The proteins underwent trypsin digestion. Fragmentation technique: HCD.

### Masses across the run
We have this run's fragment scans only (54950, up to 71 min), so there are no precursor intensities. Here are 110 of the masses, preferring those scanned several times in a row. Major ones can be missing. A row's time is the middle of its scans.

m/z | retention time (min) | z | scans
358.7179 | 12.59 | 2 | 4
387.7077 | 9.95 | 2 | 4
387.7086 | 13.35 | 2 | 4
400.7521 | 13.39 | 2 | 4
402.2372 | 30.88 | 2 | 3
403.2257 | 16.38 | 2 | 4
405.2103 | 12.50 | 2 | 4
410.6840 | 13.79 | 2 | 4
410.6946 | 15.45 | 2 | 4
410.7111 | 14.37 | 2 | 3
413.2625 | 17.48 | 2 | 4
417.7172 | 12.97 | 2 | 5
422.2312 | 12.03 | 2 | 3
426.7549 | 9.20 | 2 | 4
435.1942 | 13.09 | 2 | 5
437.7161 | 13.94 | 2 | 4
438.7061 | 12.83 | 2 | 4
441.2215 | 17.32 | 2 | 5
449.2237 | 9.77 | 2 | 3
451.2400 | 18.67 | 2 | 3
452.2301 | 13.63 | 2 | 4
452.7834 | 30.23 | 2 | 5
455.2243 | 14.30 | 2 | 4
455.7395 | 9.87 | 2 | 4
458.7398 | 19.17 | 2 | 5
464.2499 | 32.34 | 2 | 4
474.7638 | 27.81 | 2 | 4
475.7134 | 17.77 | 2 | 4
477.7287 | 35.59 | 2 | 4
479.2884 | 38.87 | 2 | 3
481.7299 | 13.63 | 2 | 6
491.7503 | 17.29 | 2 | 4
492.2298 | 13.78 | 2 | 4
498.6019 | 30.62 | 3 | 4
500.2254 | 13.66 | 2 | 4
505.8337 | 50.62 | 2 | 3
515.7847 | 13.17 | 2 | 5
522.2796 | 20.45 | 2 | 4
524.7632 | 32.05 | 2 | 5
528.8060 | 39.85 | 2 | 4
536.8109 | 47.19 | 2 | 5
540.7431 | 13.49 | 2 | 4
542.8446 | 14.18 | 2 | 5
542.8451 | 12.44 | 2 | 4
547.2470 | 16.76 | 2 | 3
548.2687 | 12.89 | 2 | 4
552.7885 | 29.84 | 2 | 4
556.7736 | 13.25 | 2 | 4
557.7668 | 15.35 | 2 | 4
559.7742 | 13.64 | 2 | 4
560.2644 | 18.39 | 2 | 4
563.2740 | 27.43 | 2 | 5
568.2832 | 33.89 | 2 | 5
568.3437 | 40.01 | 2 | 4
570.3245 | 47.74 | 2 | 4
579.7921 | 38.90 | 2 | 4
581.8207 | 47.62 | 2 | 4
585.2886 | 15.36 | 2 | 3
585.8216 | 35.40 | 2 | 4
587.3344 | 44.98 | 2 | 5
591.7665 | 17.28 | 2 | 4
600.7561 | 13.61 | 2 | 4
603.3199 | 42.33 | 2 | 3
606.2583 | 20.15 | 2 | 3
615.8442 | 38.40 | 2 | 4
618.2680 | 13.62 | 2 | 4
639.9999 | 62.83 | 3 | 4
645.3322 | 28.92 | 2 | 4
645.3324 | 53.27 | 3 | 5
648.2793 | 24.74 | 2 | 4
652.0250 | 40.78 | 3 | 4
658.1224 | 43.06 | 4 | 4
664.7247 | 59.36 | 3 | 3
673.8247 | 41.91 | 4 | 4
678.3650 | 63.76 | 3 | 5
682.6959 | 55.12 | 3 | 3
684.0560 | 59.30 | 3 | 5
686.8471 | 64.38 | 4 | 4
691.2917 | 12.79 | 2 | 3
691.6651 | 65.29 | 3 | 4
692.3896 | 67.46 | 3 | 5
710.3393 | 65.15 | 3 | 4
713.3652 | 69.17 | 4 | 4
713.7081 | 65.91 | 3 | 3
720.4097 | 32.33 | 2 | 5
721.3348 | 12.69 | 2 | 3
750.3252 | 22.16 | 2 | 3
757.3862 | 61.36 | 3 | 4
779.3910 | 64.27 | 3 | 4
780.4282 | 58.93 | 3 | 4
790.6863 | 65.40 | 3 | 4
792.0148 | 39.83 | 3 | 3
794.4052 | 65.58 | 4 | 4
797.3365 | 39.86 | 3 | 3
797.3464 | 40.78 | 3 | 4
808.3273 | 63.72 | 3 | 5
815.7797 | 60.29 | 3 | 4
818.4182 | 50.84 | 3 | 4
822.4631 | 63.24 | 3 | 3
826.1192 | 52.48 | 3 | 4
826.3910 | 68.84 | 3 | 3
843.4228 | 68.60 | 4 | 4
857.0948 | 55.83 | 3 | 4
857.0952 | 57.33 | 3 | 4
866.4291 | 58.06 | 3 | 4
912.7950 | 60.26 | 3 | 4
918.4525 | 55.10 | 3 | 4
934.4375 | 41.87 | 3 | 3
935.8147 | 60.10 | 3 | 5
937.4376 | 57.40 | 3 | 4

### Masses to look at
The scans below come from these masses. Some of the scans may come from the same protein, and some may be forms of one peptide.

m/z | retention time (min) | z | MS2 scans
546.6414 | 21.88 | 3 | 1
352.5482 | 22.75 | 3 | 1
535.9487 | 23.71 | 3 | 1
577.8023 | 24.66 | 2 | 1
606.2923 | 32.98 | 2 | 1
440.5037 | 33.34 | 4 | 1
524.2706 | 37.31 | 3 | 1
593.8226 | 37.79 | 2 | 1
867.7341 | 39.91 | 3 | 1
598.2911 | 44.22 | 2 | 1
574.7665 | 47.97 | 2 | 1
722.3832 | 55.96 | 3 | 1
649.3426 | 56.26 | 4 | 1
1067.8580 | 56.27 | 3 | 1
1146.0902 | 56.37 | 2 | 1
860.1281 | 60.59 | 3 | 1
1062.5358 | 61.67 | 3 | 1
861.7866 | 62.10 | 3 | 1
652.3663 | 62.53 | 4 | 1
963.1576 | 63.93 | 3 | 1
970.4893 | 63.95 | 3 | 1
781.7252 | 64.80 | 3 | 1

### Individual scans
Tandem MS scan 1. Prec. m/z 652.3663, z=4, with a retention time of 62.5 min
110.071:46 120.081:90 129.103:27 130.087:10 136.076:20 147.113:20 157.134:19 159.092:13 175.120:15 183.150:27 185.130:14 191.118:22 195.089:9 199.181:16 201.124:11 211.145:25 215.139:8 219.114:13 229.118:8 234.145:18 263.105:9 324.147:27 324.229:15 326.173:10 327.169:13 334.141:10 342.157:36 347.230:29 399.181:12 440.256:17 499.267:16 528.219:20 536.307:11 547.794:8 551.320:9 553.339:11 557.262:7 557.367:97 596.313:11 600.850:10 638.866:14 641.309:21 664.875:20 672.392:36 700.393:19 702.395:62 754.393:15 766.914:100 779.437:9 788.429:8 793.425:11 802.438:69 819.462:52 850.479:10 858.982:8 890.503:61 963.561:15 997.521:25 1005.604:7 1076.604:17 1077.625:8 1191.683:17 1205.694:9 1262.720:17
Peptide call: GFHGEILSRPPLVEAIAFDPILSK (99%)
Ion assignments: 766.914 is b14(2+); 557.367 is y5; 120.081 is F immonium; 802.438 is b15(2+); 702.395 is b13(2+); 890.503 is y8; 819.462 is y7; 110.071 is H immonium; 672.392 is y6; 342.157 is b3; 347.230 is y3; 129.103 is y1-H2O; 183.150 is int. PL-CO; 324.147 is b3-H2O; 211.145 is int. PL; 997.521 is b9; 191.118 is int. AF-CO; 641.309 is b6; 528.219 is b5; 147.113 is y1; 157.134 is int. AI-CO; 234.145 is y2; 499.267 is b9(2+); 754.393 is b7; 324.229 is int. PIL; 185.130 is int. AI; 219.114 is int. AF; 399.181 is b4; 201.124 is int. LS; 793.425 is b15-H2O(2+); 536.307 is int. PPLVE; 596.313 is b11(2+); 334.141 is int. AFD; 850.479 is y23(3+); 130.087 is y1-NH3; 326.173 is int. DPI; 195.089 is int. HG; 263.105 is int. FD; 229.118 is int. VE; 547.794 is b10(2+); 858.982 is b16(2+)

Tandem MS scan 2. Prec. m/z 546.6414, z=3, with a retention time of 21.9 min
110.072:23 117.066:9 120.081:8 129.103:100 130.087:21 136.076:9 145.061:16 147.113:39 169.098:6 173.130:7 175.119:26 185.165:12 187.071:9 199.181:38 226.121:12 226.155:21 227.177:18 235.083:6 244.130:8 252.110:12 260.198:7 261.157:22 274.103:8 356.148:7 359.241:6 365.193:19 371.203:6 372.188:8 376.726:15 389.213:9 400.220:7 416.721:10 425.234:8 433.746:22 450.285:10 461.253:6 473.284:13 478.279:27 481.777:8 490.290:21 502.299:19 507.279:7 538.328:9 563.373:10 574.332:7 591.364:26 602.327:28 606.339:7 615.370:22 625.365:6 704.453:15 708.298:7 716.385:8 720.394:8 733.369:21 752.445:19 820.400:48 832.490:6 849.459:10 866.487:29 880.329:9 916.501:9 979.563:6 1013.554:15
Peptide call: KAEAPKPSLTPEEIK (90%)
Ion assignments: 129.103 is y1-H2O; 147.113 is y1; 130.087 is y1-NH3; 1013.554 is y9; 916.501 is y8; 716.385 is y6; 400.220 is b4; 260.198 is y2; 507.279 is y9(2+); 625.365 is b6
Probably mixed in: ILNHLIQNK [z=2] - 227.177 is b2; 261.157 is y2; 389.213 is y3; 478.279 is b4; 502.299 is y4; 591.364 is b5; 752.445 is y6; 866.487 is y7

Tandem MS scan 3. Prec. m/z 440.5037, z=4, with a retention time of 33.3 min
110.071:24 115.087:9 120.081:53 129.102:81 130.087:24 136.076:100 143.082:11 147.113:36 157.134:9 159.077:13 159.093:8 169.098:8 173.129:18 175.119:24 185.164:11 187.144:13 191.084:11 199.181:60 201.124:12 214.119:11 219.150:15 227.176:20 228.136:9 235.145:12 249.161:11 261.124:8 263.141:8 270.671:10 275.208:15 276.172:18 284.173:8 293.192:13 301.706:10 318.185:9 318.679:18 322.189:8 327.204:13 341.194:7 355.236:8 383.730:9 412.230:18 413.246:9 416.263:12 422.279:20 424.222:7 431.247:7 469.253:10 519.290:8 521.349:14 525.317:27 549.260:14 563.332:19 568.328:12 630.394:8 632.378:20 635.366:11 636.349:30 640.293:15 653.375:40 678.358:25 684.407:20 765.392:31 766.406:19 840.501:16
Peptide call: KKPYIASMGVYVFKK (99%)
Ion assignments: 136.076 is Y immonium; 129.102 is b2(2+); 120.081 is F immonium; 147.113 is y1; 130.087 is y1-NH3; 422.279 is y3; 684.407 is y5; 840.501 is y7; 275.208 is y2; 521.349 is y4; 469.253 is y12(3+); 383.730 is y6-NH3(2+); 630.394 is b5

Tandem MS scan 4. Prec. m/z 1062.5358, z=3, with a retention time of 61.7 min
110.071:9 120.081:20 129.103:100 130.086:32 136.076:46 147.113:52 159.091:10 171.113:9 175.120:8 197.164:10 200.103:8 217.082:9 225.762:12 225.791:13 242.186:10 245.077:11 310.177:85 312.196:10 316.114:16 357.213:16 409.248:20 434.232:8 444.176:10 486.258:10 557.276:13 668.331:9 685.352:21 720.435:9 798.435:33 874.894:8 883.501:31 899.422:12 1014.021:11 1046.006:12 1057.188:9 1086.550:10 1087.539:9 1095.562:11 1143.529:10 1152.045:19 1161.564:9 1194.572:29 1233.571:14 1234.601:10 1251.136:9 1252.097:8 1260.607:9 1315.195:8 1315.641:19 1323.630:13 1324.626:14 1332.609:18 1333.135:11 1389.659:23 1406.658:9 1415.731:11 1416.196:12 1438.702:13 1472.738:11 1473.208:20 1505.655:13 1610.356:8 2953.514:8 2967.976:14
Peptide call: KLDEAQISEFVENNMWRPDYPTLVYK (90%)
Ion assignments: 129.103 is y1-H2O; 310.177 is y2; 147.113 is y1; 136.076 is Y immonium; 798.435 is b7; 130.086 is y1-NH3; 883.501 is y7; 1194.572 is y19(2+); 685.352 is b6; 120.081 is F immonium; 409.248 is y3; 1152.045 is b19(2+); 1332.609 is b22(2+); 316.114 is int. DEA; 357.213 is b3; 1233.571 is b20(2+); 1438.702 is b24(2+); 1323.630 is b22-H2O(2+); 1046.006 is b17(2+); 1095.562 is y9; 245.077 is int. DE; 486.258 is b4; 444.176 is int. DEAQ; 312.196 is y5(2+); 159.091 is W immonium; 242.186 is b2; 1086.550 is y17(2+); 1143.529 is b19-NH3(2+); 217.082 is int. SE; 1251.136 is y20(2+); 668.331 is b6-NH3; 720.435 is y6; 1161.564 is b10; 1406.658 is y23-NH3(2+); 200.103 is int. AQ; 434.232 is b8-H2O(2+)

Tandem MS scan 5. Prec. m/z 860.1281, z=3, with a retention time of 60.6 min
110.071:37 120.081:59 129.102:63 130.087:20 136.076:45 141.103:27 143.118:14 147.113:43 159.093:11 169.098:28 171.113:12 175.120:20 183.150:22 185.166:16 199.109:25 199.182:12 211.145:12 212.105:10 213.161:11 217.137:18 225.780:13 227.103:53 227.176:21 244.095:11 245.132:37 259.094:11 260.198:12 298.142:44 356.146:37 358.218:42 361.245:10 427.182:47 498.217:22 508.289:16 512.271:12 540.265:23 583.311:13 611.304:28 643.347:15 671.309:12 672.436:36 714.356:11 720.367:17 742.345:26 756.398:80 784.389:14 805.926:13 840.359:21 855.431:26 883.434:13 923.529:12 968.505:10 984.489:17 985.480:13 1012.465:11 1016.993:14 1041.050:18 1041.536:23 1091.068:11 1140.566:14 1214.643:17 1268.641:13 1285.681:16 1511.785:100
Peptide call: APEEALMILVPEAYQNHPTLTIK (99%)
Ion assignments: 1511.785 is y13; 756.398 is y13(2+); 129.102 is y1-H2O; 227.103 is int. PE; 427.182 is b4; 136.076 is Y immonium; 298.142 is b3; 147.113 is y1; 358.218 is int. LMI; 110.071 is H immonium; 356.146 is int. PEE; 245.132 is int. LM; 672.436 is y6; 611.304 is b6; 169.098 is b2; 141.103 is a2; 855.431 is b8; 742.345 is b7; 199.109 is int. PT; 540.265 is int. PEEAL; 498.217 is b5; 227.176 is int. IL; 130.087 is y1-NH3; 217.137 is int. LM-CO; 1214.643 is y10; 185.166 is int. LV-CO; 1285.681 is y11; 643.347 is y11(2+); 583.311 is a6; 805.926 is y14(2+); 1268.641 is y11-NH3; 671.309 is int. PEEALM; 199.182 is int. IL-CO; 260.198 is y2; 923.529 is y8; 171.113 is int. PT-CO; 259.094 is int. EE; 213.161 is int. LV; 968.505 is b9; 361.245 is y3

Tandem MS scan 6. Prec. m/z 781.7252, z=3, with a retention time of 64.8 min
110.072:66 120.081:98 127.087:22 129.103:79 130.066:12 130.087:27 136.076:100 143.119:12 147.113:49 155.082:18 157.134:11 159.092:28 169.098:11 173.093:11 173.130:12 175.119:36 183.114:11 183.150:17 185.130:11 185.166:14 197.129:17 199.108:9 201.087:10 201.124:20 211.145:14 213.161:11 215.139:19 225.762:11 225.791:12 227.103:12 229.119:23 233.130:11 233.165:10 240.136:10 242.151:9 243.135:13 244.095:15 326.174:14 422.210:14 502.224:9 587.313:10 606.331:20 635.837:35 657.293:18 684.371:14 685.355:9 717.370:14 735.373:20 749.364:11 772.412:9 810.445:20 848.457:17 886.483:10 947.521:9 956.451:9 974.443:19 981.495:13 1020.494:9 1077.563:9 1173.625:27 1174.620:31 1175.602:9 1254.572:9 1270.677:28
Peptide call: LDANENPYGPPPEVIEALGAM[Oxidation]K via the M+2 peak (90%)
Ion assignments: 136.076 is Y immonium; 129.103 is y1-H2O; 147.113 is y1; 635.837 is y12(2+); 1174.620 is y11 iso1; 1270.677 is y12; 130.087 is y1-NH3; 1173.625 is y11; 229.119 is b2; 201.124 is a2; 606.331 is y6; 735.373 is y7; 657.293 is b6; 848.457 is y8; 717.370 is y7-H2O; 684.371 is y13(2+); 422.210 is y4; 326.174 is int. PEV; 587.313 is y11(2+); 947.521 is y9; 242.151 is int. ALG

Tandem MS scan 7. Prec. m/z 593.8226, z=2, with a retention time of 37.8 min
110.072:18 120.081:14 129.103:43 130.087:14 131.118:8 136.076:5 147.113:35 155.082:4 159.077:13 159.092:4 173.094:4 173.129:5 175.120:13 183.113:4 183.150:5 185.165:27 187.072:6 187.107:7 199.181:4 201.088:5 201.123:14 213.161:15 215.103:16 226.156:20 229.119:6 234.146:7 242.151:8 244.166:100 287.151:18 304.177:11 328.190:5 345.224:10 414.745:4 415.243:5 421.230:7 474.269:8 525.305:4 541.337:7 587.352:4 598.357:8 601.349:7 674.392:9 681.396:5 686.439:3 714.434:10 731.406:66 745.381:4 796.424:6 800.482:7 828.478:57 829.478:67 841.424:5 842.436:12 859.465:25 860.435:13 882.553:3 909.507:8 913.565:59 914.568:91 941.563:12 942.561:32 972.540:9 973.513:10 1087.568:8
Peptide call: VDLQGSIEAVR (99%)
Ion assignments: 731.406 is y7; 859.465 is y8; 215.103 is b2; 175.120 is y1; 842.436 is b8; 345.224 is y3; 674.392 is y6; 972.540 is y9; 474.269 is y4; 1087.568 is y10; 187.107 is a2; 421.230 is y8-H2O(2+); 328.190 is b3; 587.352 is y5

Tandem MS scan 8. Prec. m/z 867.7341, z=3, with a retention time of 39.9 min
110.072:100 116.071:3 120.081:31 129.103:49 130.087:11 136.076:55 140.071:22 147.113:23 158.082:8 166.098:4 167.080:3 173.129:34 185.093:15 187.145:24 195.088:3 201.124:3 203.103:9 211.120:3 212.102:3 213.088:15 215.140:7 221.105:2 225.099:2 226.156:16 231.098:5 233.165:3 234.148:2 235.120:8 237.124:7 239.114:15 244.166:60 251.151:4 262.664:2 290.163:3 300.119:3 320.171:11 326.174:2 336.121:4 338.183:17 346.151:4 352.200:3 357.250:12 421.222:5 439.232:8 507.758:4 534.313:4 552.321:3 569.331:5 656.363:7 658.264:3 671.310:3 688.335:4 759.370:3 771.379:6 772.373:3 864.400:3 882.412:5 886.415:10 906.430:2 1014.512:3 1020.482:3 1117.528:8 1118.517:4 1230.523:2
Peptide call: HPEGSGIGFKEEDTPNFAGSFYSK (90%)
Ion assignments: 110.072 is H immonium; 136.076 is Y immonium; 129.103 is y1-H2O; 120.081 is F immonium; 147.113 is y1; 130.087 is y1-NH3; 235.120 is b2; 1117.528 is y10; 882.412 is b9; 688.335 is y6; 346.151 is b3-H2O; 759.370 is y7; 864.400 is b9-H2O; 1020.482 is y9; 671.310 is y6-NH3; 234.148 is y2; 906.430 is y8

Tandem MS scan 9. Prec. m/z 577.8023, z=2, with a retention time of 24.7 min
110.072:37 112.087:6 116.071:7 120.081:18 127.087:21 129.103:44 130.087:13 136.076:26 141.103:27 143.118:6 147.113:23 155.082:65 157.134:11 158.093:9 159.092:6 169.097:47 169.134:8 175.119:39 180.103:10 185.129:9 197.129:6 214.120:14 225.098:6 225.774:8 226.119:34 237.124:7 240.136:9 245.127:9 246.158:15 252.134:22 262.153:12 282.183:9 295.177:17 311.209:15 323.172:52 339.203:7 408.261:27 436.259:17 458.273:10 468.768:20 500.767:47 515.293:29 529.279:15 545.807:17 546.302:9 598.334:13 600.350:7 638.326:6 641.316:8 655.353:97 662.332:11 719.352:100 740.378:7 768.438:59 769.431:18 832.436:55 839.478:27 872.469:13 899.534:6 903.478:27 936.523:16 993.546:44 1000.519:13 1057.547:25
Peptide call: PGPALGM[Oxidation]GPVSR (99%)
Ion assignments: 719.352 is y7; 655.353 is y7-CH4SO; 155.082 is b2; 768.438 is y8-CH4SO; 832.436 is y8; 323.172 is b4; 169.097 is int. PA; 500.767 is y10(2+); 993.546 is y11-CH4SO; 175.119 is y1; 226.119 is int. GPA; 515.293 is y5; 408.261 is a5; 141.103 is int. PA-CO; 839.478 is y9-CH4SO; 903.478 is y9; 1057.547 is y11; 252.134 is b3; 127.087 is a2; 468.768 is y10-CH4SO(2+); 545.807 is precursor-CH4SO(2+); 295.177 is a4; 436.259 is b5; 936.523 is y10-CH4SO; 529.279 is y11(2+); 1000.519 is y10; 598.334 is y6-CH4SO; 262.153 is y2; 662.332 is y6; 157.134 is int. AL-CO; 458.273 is y4; 282.183 is int. PAL; 245.127 is y2-NH3; 158.093 is y1-NH3; 185.129 is int. AL; 169.134 is int. PV-CO; 339.203 is int. GPAL; 197.129 is int. PV; 112.087 is R-NH3 immonium

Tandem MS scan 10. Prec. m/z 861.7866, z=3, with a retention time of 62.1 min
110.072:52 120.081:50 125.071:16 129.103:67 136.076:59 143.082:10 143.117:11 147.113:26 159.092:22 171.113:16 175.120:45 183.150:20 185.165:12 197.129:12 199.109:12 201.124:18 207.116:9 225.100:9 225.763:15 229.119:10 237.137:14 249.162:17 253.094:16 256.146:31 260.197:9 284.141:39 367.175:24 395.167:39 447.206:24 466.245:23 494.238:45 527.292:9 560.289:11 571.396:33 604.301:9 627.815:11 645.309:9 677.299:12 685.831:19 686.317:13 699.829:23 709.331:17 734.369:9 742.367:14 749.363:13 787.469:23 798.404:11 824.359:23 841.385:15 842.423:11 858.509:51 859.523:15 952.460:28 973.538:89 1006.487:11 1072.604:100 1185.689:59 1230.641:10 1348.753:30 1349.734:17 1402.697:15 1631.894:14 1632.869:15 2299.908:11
Peptide call: AADHVNTDKPWYIVDATDLILGR (90%)
Ion assignments: 1072.604 is y10; 973.538 is y9; 136.076 is Y immonium; 1185.689 is y11; 110.072 is H immonium; 858.509 is y8; 494.238 is b5; 175.120 is y1; 395.167 is b4; 284.141 is int. PW; 571.396 is y5; 256.146 is int. PW-CO; 1348.753 is y12; 952.460 is b9; 367.175 is a4; 447.206 is int. PWY; 787.469 is y7; 699.829 is b12(2+); 466.245 is a5; 824.359 is b8; 159.092 is W immonium; 201.124 is int. DL-CO; 709.331 is b7; 253.094 is int. DH; 171.113 is int. LG; 125.071 is b2-H2O; 1631.894 is y14; 237.137 is int. HV; 560.289 is int. PWYI; 143.117 is int. LG-CO; 229.119 is int. DL; 143.082 is b2; 225.100 is int. DH-CO

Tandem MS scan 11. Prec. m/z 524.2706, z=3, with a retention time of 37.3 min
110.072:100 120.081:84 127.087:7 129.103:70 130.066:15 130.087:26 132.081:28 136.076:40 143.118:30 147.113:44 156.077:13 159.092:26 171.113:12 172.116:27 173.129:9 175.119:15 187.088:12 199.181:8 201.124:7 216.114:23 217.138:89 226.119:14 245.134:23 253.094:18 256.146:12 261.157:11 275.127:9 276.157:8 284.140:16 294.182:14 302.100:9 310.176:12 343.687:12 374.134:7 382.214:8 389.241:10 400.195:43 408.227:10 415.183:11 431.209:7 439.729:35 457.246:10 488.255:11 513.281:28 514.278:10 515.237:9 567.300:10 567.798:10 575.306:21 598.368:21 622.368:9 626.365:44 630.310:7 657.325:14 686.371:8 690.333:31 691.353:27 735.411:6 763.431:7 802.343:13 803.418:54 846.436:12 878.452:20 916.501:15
Peptide call: RGADILHDPWFNK via the M+2 peak (99%)
Ion assignments: 110.072 is H immonium; 120.081 is F immonium; 129.103 is y1-H2O; 147.113 is y1; 626.365 is b6; 400.195 is b4; 439.729 is b8(2+); 513.281 is b5; 691.353 is y5; 159.092 is W immonium; 130.087 is y1-NH3; 598.368 is a6; 878.452 is b8; 261.157 is y2; 488.255 is b9(2+); 408.227 is y3; 382.214 is b7(2+); 431.209 is int. PWF; 763.431 is b7

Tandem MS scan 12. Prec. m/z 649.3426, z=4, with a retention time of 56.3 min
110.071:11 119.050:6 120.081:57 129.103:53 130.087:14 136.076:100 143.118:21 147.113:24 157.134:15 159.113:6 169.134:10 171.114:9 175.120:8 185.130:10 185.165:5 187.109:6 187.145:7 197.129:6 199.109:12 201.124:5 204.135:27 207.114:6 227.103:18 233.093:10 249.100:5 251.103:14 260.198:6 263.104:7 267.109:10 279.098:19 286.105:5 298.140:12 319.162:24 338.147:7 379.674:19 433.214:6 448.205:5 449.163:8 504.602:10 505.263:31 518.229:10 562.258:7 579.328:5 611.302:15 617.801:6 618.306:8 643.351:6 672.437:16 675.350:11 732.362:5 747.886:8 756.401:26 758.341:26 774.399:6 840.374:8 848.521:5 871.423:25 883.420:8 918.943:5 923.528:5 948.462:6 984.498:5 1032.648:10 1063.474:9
Against scan 5, this peptide measures about 15.98 Da heavier. Shared peaks include scan 5's b3, b6, y1, y2, y6, y8, y11(2+) and y13(2+). Shifted by that mass: scan 5's b7 to 758.341, b8 to 871.423.
Peptide call: APEEALM[Oxidation]ILVPEAYQNHPTLTIK (99%)
Ion assignments: 136.076 is Y immonium; 129.103 is y1-H2O; 758.341 is b7; 756.401 is y13(2+); 871.423 is b8; 147.113 is y1; 672.437 is y6; 611.302 is b6; 130.087 is y1-NH3; 298.140 is b3; 110.071 is H immonium; 504.602 is y13(3+); 747.886 is y13-NH3(2+); 643.351 is y11(2+); 260.198 is y2; 923.528 is y8

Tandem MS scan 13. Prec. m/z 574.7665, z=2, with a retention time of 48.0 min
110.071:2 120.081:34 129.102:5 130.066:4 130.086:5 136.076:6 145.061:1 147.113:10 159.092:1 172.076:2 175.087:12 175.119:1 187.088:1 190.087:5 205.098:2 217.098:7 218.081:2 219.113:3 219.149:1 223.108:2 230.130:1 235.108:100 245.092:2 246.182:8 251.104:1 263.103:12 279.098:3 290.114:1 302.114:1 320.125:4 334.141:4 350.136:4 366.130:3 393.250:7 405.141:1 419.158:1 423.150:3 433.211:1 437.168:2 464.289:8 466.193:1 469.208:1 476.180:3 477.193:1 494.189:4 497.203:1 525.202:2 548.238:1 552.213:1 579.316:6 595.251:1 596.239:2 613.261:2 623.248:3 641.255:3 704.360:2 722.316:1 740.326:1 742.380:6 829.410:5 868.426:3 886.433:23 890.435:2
Peptide call: DFGSYDAFVK (99%)
Ion assignments: 235.108 is a2; 120.081 is F immonium; 886.433 is y8; 263.103 is b2; 147.113 is y1; 246.182 is y2; 464.289 is y4; 393.250 is y3; 136.076 is Y immonium; 742.380 is y6; 579.316 is y5; 129.102 is y1-H2O; 829.410 is y7; 130.086 is y1-NH3; 350.136 is int. YDA; 320.125 is b3; 334.141 is int. DAF; 868.426 is y8-H2O; 366.130 is int. SYD; 423.150 is int. GSYD; 219.113 is int. AF; 279.098 is int. YD; 245.092 is b2-H2O; 437.168 is int. SYDA; 205.098 is int. FG; 223.108 is int. SY-CO; 145.061 is int. GS; 497.203 is int. YDAF; 302.114 is b3-H2O; 552.213 is b5-H2O; 251.104 is int. SY; 433.211 is int. DAFV

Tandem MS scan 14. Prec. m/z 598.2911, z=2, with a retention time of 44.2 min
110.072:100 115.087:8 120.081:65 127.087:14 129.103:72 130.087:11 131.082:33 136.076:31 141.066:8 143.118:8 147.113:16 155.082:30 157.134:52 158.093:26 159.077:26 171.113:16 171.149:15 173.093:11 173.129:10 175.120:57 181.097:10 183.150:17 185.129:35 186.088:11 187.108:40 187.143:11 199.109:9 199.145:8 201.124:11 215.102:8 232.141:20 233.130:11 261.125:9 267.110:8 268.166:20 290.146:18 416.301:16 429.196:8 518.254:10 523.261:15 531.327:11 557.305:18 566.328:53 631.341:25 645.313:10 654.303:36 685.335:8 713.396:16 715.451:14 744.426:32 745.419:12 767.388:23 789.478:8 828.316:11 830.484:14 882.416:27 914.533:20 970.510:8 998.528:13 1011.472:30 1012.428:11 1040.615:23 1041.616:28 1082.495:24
Peptide call: LAEDIMNFSR (99%)
Ion assignments: 120.081 is F immonium; 175.120 is y1; 157.134 is a2; 654.303 is y5; 185.129 is b2; 882.416 is y7; 158.093 is y1-NH3; 1082.495 is y9; 767.388 is y6; 523.261 is y4; 429.196 is b4

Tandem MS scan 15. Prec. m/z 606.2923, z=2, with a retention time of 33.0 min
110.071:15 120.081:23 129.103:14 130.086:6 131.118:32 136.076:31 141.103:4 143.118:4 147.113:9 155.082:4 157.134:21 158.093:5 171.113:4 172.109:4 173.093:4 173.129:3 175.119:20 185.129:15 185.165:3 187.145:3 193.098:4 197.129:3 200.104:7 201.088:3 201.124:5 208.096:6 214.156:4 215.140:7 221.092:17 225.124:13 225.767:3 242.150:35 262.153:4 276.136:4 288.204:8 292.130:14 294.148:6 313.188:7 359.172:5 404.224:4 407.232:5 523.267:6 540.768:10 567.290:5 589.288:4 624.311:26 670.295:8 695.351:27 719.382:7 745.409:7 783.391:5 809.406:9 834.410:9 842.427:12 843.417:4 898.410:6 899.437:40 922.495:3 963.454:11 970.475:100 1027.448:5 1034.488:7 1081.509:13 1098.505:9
Compared with scan 14, the neutral mass is about 16.00 Da heavier. Recurring here: that scan's b2, y1 and y4. Shifted by that mass: scan 14's y5 to 670.295, y6 to 783.391, y7 to 898.410, y9 to 1098.505.
Peptide call: LAEDIM[Oxidation]NFSR (95%)
Ion assignments: 120.081 is F immonium; 157.134 is a2; 175.119 is y1; 185.129 is b2; 963.454 is y8-CH4SO; 834.410 is y7-CH4SO; 1098.505 is y9; 670.295 is y5; 719.382 is y6-CH4SO; 1034.488 is y9-CH4SO; 898.410 is y7; 523.267 is y4; 1027.448 is y8; 158.093 is y1-NH3; 783.391 is y6; 262.153 is y2

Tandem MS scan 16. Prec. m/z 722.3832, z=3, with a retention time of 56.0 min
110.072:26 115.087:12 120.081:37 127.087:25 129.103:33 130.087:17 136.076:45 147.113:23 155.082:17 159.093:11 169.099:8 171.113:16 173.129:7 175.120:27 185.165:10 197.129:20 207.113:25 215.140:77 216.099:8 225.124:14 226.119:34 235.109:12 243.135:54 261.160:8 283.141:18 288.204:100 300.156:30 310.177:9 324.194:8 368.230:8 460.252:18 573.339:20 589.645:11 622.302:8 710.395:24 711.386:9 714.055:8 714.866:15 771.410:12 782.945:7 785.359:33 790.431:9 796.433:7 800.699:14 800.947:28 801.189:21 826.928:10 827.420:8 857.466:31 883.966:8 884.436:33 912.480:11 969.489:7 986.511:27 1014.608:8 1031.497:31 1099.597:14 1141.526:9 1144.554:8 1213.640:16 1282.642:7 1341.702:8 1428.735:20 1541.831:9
Peptide call: ELVGPQLSQNLEFHLGDIR (99%)
Ion assignments: 288.204 is y2; 215.140 is a2; 243.135 is b2; 120.081 is F immonium; 226.119 is int. PQ; 857.466 is y7; 175.120 is y1; 986.511 is y8; 110.072 is H immonium; 127.087 is int. GP-CO; 710.395 is y6; 1428.735 is y12; 573.339 is y5; 460.252 is y4; 283.141 is int. GPQ; 155.082 is int. GP; 1213.640 is y10; 171.113 is int. LG; 714.866 is y12(2+); 1099.597 is y9; 225.124 is b2-H2O; 771.410 is y13(2+); 912.480 is y16(2+); 826.928 is y14-NH3(2+); 1541.831 is y13; 1341.702 is y11; 324.194 is b3-H2O; 216.099 is int. SQ; 883.966 is y15(2+); 969.489 is y8-NH3

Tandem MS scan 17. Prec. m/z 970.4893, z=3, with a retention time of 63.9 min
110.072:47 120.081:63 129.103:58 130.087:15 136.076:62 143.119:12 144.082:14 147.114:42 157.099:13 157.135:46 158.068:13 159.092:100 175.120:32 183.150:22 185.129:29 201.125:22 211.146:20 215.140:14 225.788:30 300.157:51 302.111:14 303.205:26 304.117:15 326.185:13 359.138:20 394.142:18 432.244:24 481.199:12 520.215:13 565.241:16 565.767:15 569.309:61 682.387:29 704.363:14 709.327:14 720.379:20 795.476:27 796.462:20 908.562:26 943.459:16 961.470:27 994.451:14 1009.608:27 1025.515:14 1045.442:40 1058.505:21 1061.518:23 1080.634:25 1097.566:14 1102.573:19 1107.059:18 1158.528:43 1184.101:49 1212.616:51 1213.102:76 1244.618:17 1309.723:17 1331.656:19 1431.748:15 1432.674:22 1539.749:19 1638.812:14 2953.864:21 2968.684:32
Peptide call: ALDWGPGGGPDLIVDDGGDATLLIHEGVK with a sodium ion in place of a proton (+21.982 Da); the site is not settled (90%)
Ion assignments: 159.092 is W immonium; 569.309 is y5; 129.103 is y1-H2O; 300.157 is b3; 1212.616 is y25(2+); 1184.101 is y24(2+); 110.072 is H immonium; 157.135 is a2; 1158.528 is b12; 147.114 is y1; 1045.442 is b11; 185.129 is b2; 682.387 is y6; 795.476 is y7; 1009.608 is y9; 908.562 is y8; 303.205 is y3; 1080.634 is y10; 432.244 is y4; 359.138 is int. DWG; 1107.059 is y22(2+); 1309.723 is y13; 130.087 is y1-NH3; 215.140 is int. TL; 704.363 is y14-NH3(2+); 157.099 is int. GV

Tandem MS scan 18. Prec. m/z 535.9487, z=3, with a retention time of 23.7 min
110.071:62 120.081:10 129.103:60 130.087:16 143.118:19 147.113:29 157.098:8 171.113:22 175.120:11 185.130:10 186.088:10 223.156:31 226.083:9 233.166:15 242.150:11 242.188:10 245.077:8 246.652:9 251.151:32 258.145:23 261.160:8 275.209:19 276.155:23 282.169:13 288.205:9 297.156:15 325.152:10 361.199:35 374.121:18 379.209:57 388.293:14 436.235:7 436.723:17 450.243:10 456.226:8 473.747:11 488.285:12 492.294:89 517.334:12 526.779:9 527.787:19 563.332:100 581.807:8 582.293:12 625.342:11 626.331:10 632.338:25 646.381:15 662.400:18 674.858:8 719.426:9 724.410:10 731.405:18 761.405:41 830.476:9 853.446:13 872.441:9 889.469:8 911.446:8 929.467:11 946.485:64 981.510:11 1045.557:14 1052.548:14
Peptide call: VASPAQAQEVHAELR (99%)
Ion assignments: 110.071 is H immonium; 258.145 is b3; 171.113 is b2; 143.118 is a2; 297.156 is int. PAQ; 1052.548 is y9; 853.446 is y7; 582.293 is y10-NH3(2+); 488.285 is y4; 981.510 is b10; 175.120 is y1; 625.342 is b7; 724.410 is y6; 626.331 is y11(2+); 288.205 is y2; 526.779 is y9(2+); 581.807 is y10-H2O(2+); 674.858 is y12(2+)

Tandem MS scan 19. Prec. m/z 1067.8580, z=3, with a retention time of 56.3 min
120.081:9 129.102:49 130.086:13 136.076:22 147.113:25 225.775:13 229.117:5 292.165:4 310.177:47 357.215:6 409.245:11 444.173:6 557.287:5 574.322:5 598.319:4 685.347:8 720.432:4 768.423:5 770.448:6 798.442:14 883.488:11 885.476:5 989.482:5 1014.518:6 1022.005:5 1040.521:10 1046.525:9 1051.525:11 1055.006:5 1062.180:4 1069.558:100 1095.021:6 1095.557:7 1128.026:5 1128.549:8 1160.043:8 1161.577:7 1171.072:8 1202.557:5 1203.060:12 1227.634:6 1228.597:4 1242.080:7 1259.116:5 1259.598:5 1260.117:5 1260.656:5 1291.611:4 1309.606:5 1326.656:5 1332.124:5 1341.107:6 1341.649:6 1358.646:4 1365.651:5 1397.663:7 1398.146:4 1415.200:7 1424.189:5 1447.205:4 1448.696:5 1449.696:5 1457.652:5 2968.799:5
Compared with scan 4, the neutral mass is about 15.97 Da heavier. The peaks in common include scan 4's b7, b10, y1, y2, y3, y6, y7 and y9. Moved by the same mass, divided by the ion's charge: scan 4's b19(2+) to 1160.043, y19(2+) to 1202.557, y20(2+) to 1259.116.
Peptide call: KLDEAQISEFVENNM[Oxidation]WRPDYPTLVYK (99%)
Ion assignments: 129.102 is y1-H2O; 310.177 is y2; 147.113 is y1; 136.076 is Y immonium; 798.442 is b7; 130.086 is y1-NH3; 1203.060 is y19(2+) iso1; 409.245 is y3; 883.488 is y7; 120.081 is F immonium; 1046.525 is precursor-CH4SO(3+); 1160.043 is b19(2+); 685.347 is b6; 1095.557 is y9; 1161.577 is b10; 357.215 is b3; 1014.518 is b9; 444.173 is int. DEAQ; 770.448 is a7; 557.287 is b5; 1260.656 is b11; 574.322 is int. PTLVY; 1326.656 is y22-CH4SO(2+); 1259.116 is y20(2+); 885.476 is b8; 1332.124 is b22-NH3(2+); 1202.557 is y19(2+); 1062.180 is precursor-NH3(3+); 292.165 is y2-H2O; 1358.646 is y22(2+); 720.432 is y6

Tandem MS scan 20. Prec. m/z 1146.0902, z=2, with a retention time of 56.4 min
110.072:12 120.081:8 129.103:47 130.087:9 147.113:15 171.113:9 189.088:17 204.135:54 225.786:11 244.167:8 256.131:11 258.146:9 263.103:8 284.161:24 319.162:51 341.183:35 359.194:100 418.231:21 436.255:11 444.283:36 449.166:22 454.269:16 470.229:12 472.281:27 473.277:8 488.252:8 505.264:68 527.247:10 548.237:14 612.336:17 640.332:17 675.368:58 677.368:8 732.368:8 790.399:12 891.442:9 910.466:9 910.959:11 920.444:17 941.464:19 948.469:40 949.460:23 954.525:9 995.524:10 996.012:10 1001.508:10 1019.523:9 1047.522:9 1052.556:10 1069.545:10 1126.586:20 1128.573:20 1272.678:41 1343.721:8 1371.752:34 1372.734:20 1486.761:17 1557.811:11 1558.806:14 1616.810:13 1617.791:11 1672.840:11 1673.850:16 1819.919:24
Peptide call: STLGIFDADVKPVGTDGISVDGK (99%)
Ion assignments: 359.194 is b4; 505.264 is y5; 675.368 is y7; 204.135 is y2; 319.162 is y3; 129.103 is y1-H2O; 1272.678 is y13; 948.469 is y10; 444.283 is a5; 341.183 is b4-H2O; 1371.752 is y14; 472.281 is b5; 284.161 is b3-H2O; 1819.919 is y18; 449.166 is int. FDAD; 418.231 is y4; 1126.586 is y12-H2O; 189.088 is b2; 1486.761 is y15; 920.444 is b9; 454.269 is b5-H2O; 1673.850 is b17; 147.113 is y1; 1558.806 is y16 iso1; 1616.810 is b16; 790.399 is y8; 470.229 is int. PVGTD; 1557.811 is y16; 1672.840 is y17; 1001.508 is b10-H2O; 995.524 is y20(2+); 527.247 is int. PVGTDG; 171.113 is int. LG; 130.087 is y1-NH3; 1047.522 is y11; 891.442 is y9; 910.466 is y18(2+); 1019.523 is b10; 258.146 is int. VGT; 677.368 is y14-H2O(2+); 263.103 is int. FD; 120.081 is F immonium; 1343.721 is b13

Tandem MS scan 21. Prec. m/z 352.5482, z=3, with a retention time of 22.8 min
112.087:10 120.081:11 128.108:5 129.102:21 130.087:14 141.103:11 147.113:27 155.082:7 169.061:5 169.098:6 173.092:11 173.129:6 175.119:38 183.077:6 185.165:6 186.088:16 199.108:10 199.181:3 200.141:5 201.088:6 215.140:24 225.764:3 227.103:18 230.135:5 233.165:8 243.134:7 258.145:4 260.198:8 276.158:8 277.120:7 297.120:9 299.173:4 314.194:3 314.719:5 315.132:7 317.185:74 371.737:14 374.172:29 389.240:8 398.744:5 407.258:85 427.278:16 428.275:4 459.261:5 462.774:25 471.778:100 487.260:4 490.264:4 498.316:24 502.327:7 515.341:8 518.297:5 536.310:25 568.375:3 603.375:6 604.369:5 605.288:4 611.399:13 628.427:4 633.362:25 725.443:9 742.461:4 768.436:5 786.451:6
Peptide call: IEANLALRR (99%)
Ion assignments: 471.778 is y8(2+); 407.258 is y7(2+); 175.119 is y1; 462.774 is y8-H2O(2+); 498.316 is y4-NH3; 215.140 is a2; 427.278 is y3-NH3; 186.088 is int. AN; 371.737 is y6(2+); 611.399 is y5-NH3; 173.092 is int. EA-CO; 112.087 is R-NH3 immonium; 297.120 is int. EAN-H2O; 725.443 is y6-NH3; 515.341 is y4; 243.134 is b2; 315.132 is int. EAN; 183.077 is int. EA-H2O; 201.088 is int. EA; 314.719 is y5(2+); 398.744 is y7-NH3(2+); 742.461 is y6; 628.427 is y5; 299.173 is int. ANL; 314.194 is y2-NH3

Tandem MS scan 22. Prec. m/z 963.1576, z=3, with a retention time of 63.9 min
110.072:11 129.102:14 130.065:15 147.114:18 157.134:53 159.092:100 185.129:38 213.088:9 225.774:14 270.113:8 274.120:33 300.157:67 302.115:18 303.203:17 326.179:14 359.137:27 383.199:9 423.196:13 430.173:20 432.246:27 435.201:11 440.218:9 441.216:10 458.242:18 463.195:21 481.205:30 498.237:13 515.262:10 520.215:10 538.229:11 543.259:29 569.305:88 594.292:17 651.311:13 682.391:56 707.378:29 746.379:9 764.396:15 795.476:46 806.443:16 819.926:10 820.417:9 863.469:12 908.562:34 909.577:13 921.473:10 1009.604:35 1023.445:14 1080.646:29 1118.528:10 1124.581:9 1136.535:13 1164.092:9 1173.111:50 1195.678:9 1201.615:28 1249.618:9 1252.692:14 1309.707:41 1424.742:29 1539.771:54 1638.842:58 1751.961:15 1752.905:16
Compared with scan 17, this peptide measures about 22.00 Da lighter. Shared peaks include scan 17's y4, y5, y6, y7, y8, y9, y10 and y13. Shifted by that mass, divided by the ion's charge: that scan's b11 to 1023.445, b12 to 1136.535, y24(2+) to 1173.111, y25(2+) to 1201.615.
Peptide call: ALDWGPGGGPDLIVDDGGDATLLIHEGVK (99%)
Ion assignments: 159.092 is W immonium; 569.305 is y5; 300.157 is b3; 1638.842 is y16; 682.391 is y6; 1539.771 is y15; 157.134 is a2; 1173.111 is y24(2+); 795.476 is y7; 1309.707 is y13; 185.129 is b2; 1009.604 is y9; 908.562 is y8; 274.120 is int. DW-CO; 481.205 is int. PGGGPD; 543.259 is b5; 1080.646 is y10; 1424.742 is y14; 1201.615 is y25(2+); 359.137 is int. DWG; 432.246 is y4; 302.115 is int. DW; 147.114 is y1; 303.203 is y3; 1252.692 is y12; 1023.445 is b11; 129.102 is y1-H2O; 1136.535 is b12; 110.072 is H immonium; 1118.528 is b12-H2O; 515.262 is a5; 819.926 is y16(2+); 1164.092 is y24-H2O(2+); 1195.678 is y11; 1124.581 is y23(2+); 1249.618 is b13; 213.088 is int. PD

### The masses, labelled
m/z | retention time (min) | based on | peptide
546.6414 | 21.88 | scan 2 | KAEAPKPSLTPEEIK
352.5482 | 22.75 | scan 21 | IEANLALRR
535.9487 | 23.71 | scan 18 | VASPAQAQEVHAELR
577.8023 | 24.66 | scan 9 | PGPALGM[Oxidation]GPVSR
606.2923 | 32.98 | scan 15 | LAEDIM[Oxidation]NFSR
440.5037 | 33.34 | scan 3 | KKPYIASMGVYVFKK
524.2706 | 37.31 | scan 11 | RGADILHDPWFNK via the M+2 peak
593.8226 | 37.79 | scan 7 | VDLQGSIEAVR
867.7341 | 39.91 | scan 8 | HPEGSGIGFKEEDTPNFAGSFYSK
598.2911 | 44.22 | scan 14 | LAEDIMNFSR
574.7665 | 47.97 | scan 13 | DFGSYDAFVK
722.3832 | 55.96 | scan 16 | ELVGPQLSQNLEFHLGDIR
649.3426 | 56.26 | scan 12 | APEEALM[Oxidation]ILVPEAYQNHPTLTIK
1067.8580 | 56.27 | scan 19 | KLDEAQISEFVENNM[Oxidation]WRPDYPTLVYK
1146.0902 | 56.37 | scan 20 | STLGIFDADVKPVGTDGISVDGK
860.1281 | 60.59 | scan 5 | APEEALMILVPEAYQNHPTLTIK
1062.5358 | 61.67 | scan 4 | KLDEAQISEFVENNMWRPDYPTLVYK
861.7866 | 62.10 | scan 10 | AADHVNTDKPWYIVDATDLILGR
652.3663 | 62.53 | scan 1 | GFHGEILSRPPLVEAIAFDPILSK
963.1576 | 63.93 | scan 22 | ALDWGPGGGPDLIVDDGGDATLLIHEGVK
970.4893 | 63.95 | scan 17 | ALDWGPGGGPDLIVDDGGDATLLIHEGVK plus a sodium ion in place of a proton (+21.982 Da), site not determined
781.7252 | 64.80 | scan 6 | LDANENPYGPPPEVIEALGAM[Oxidation]K via the M+2 peak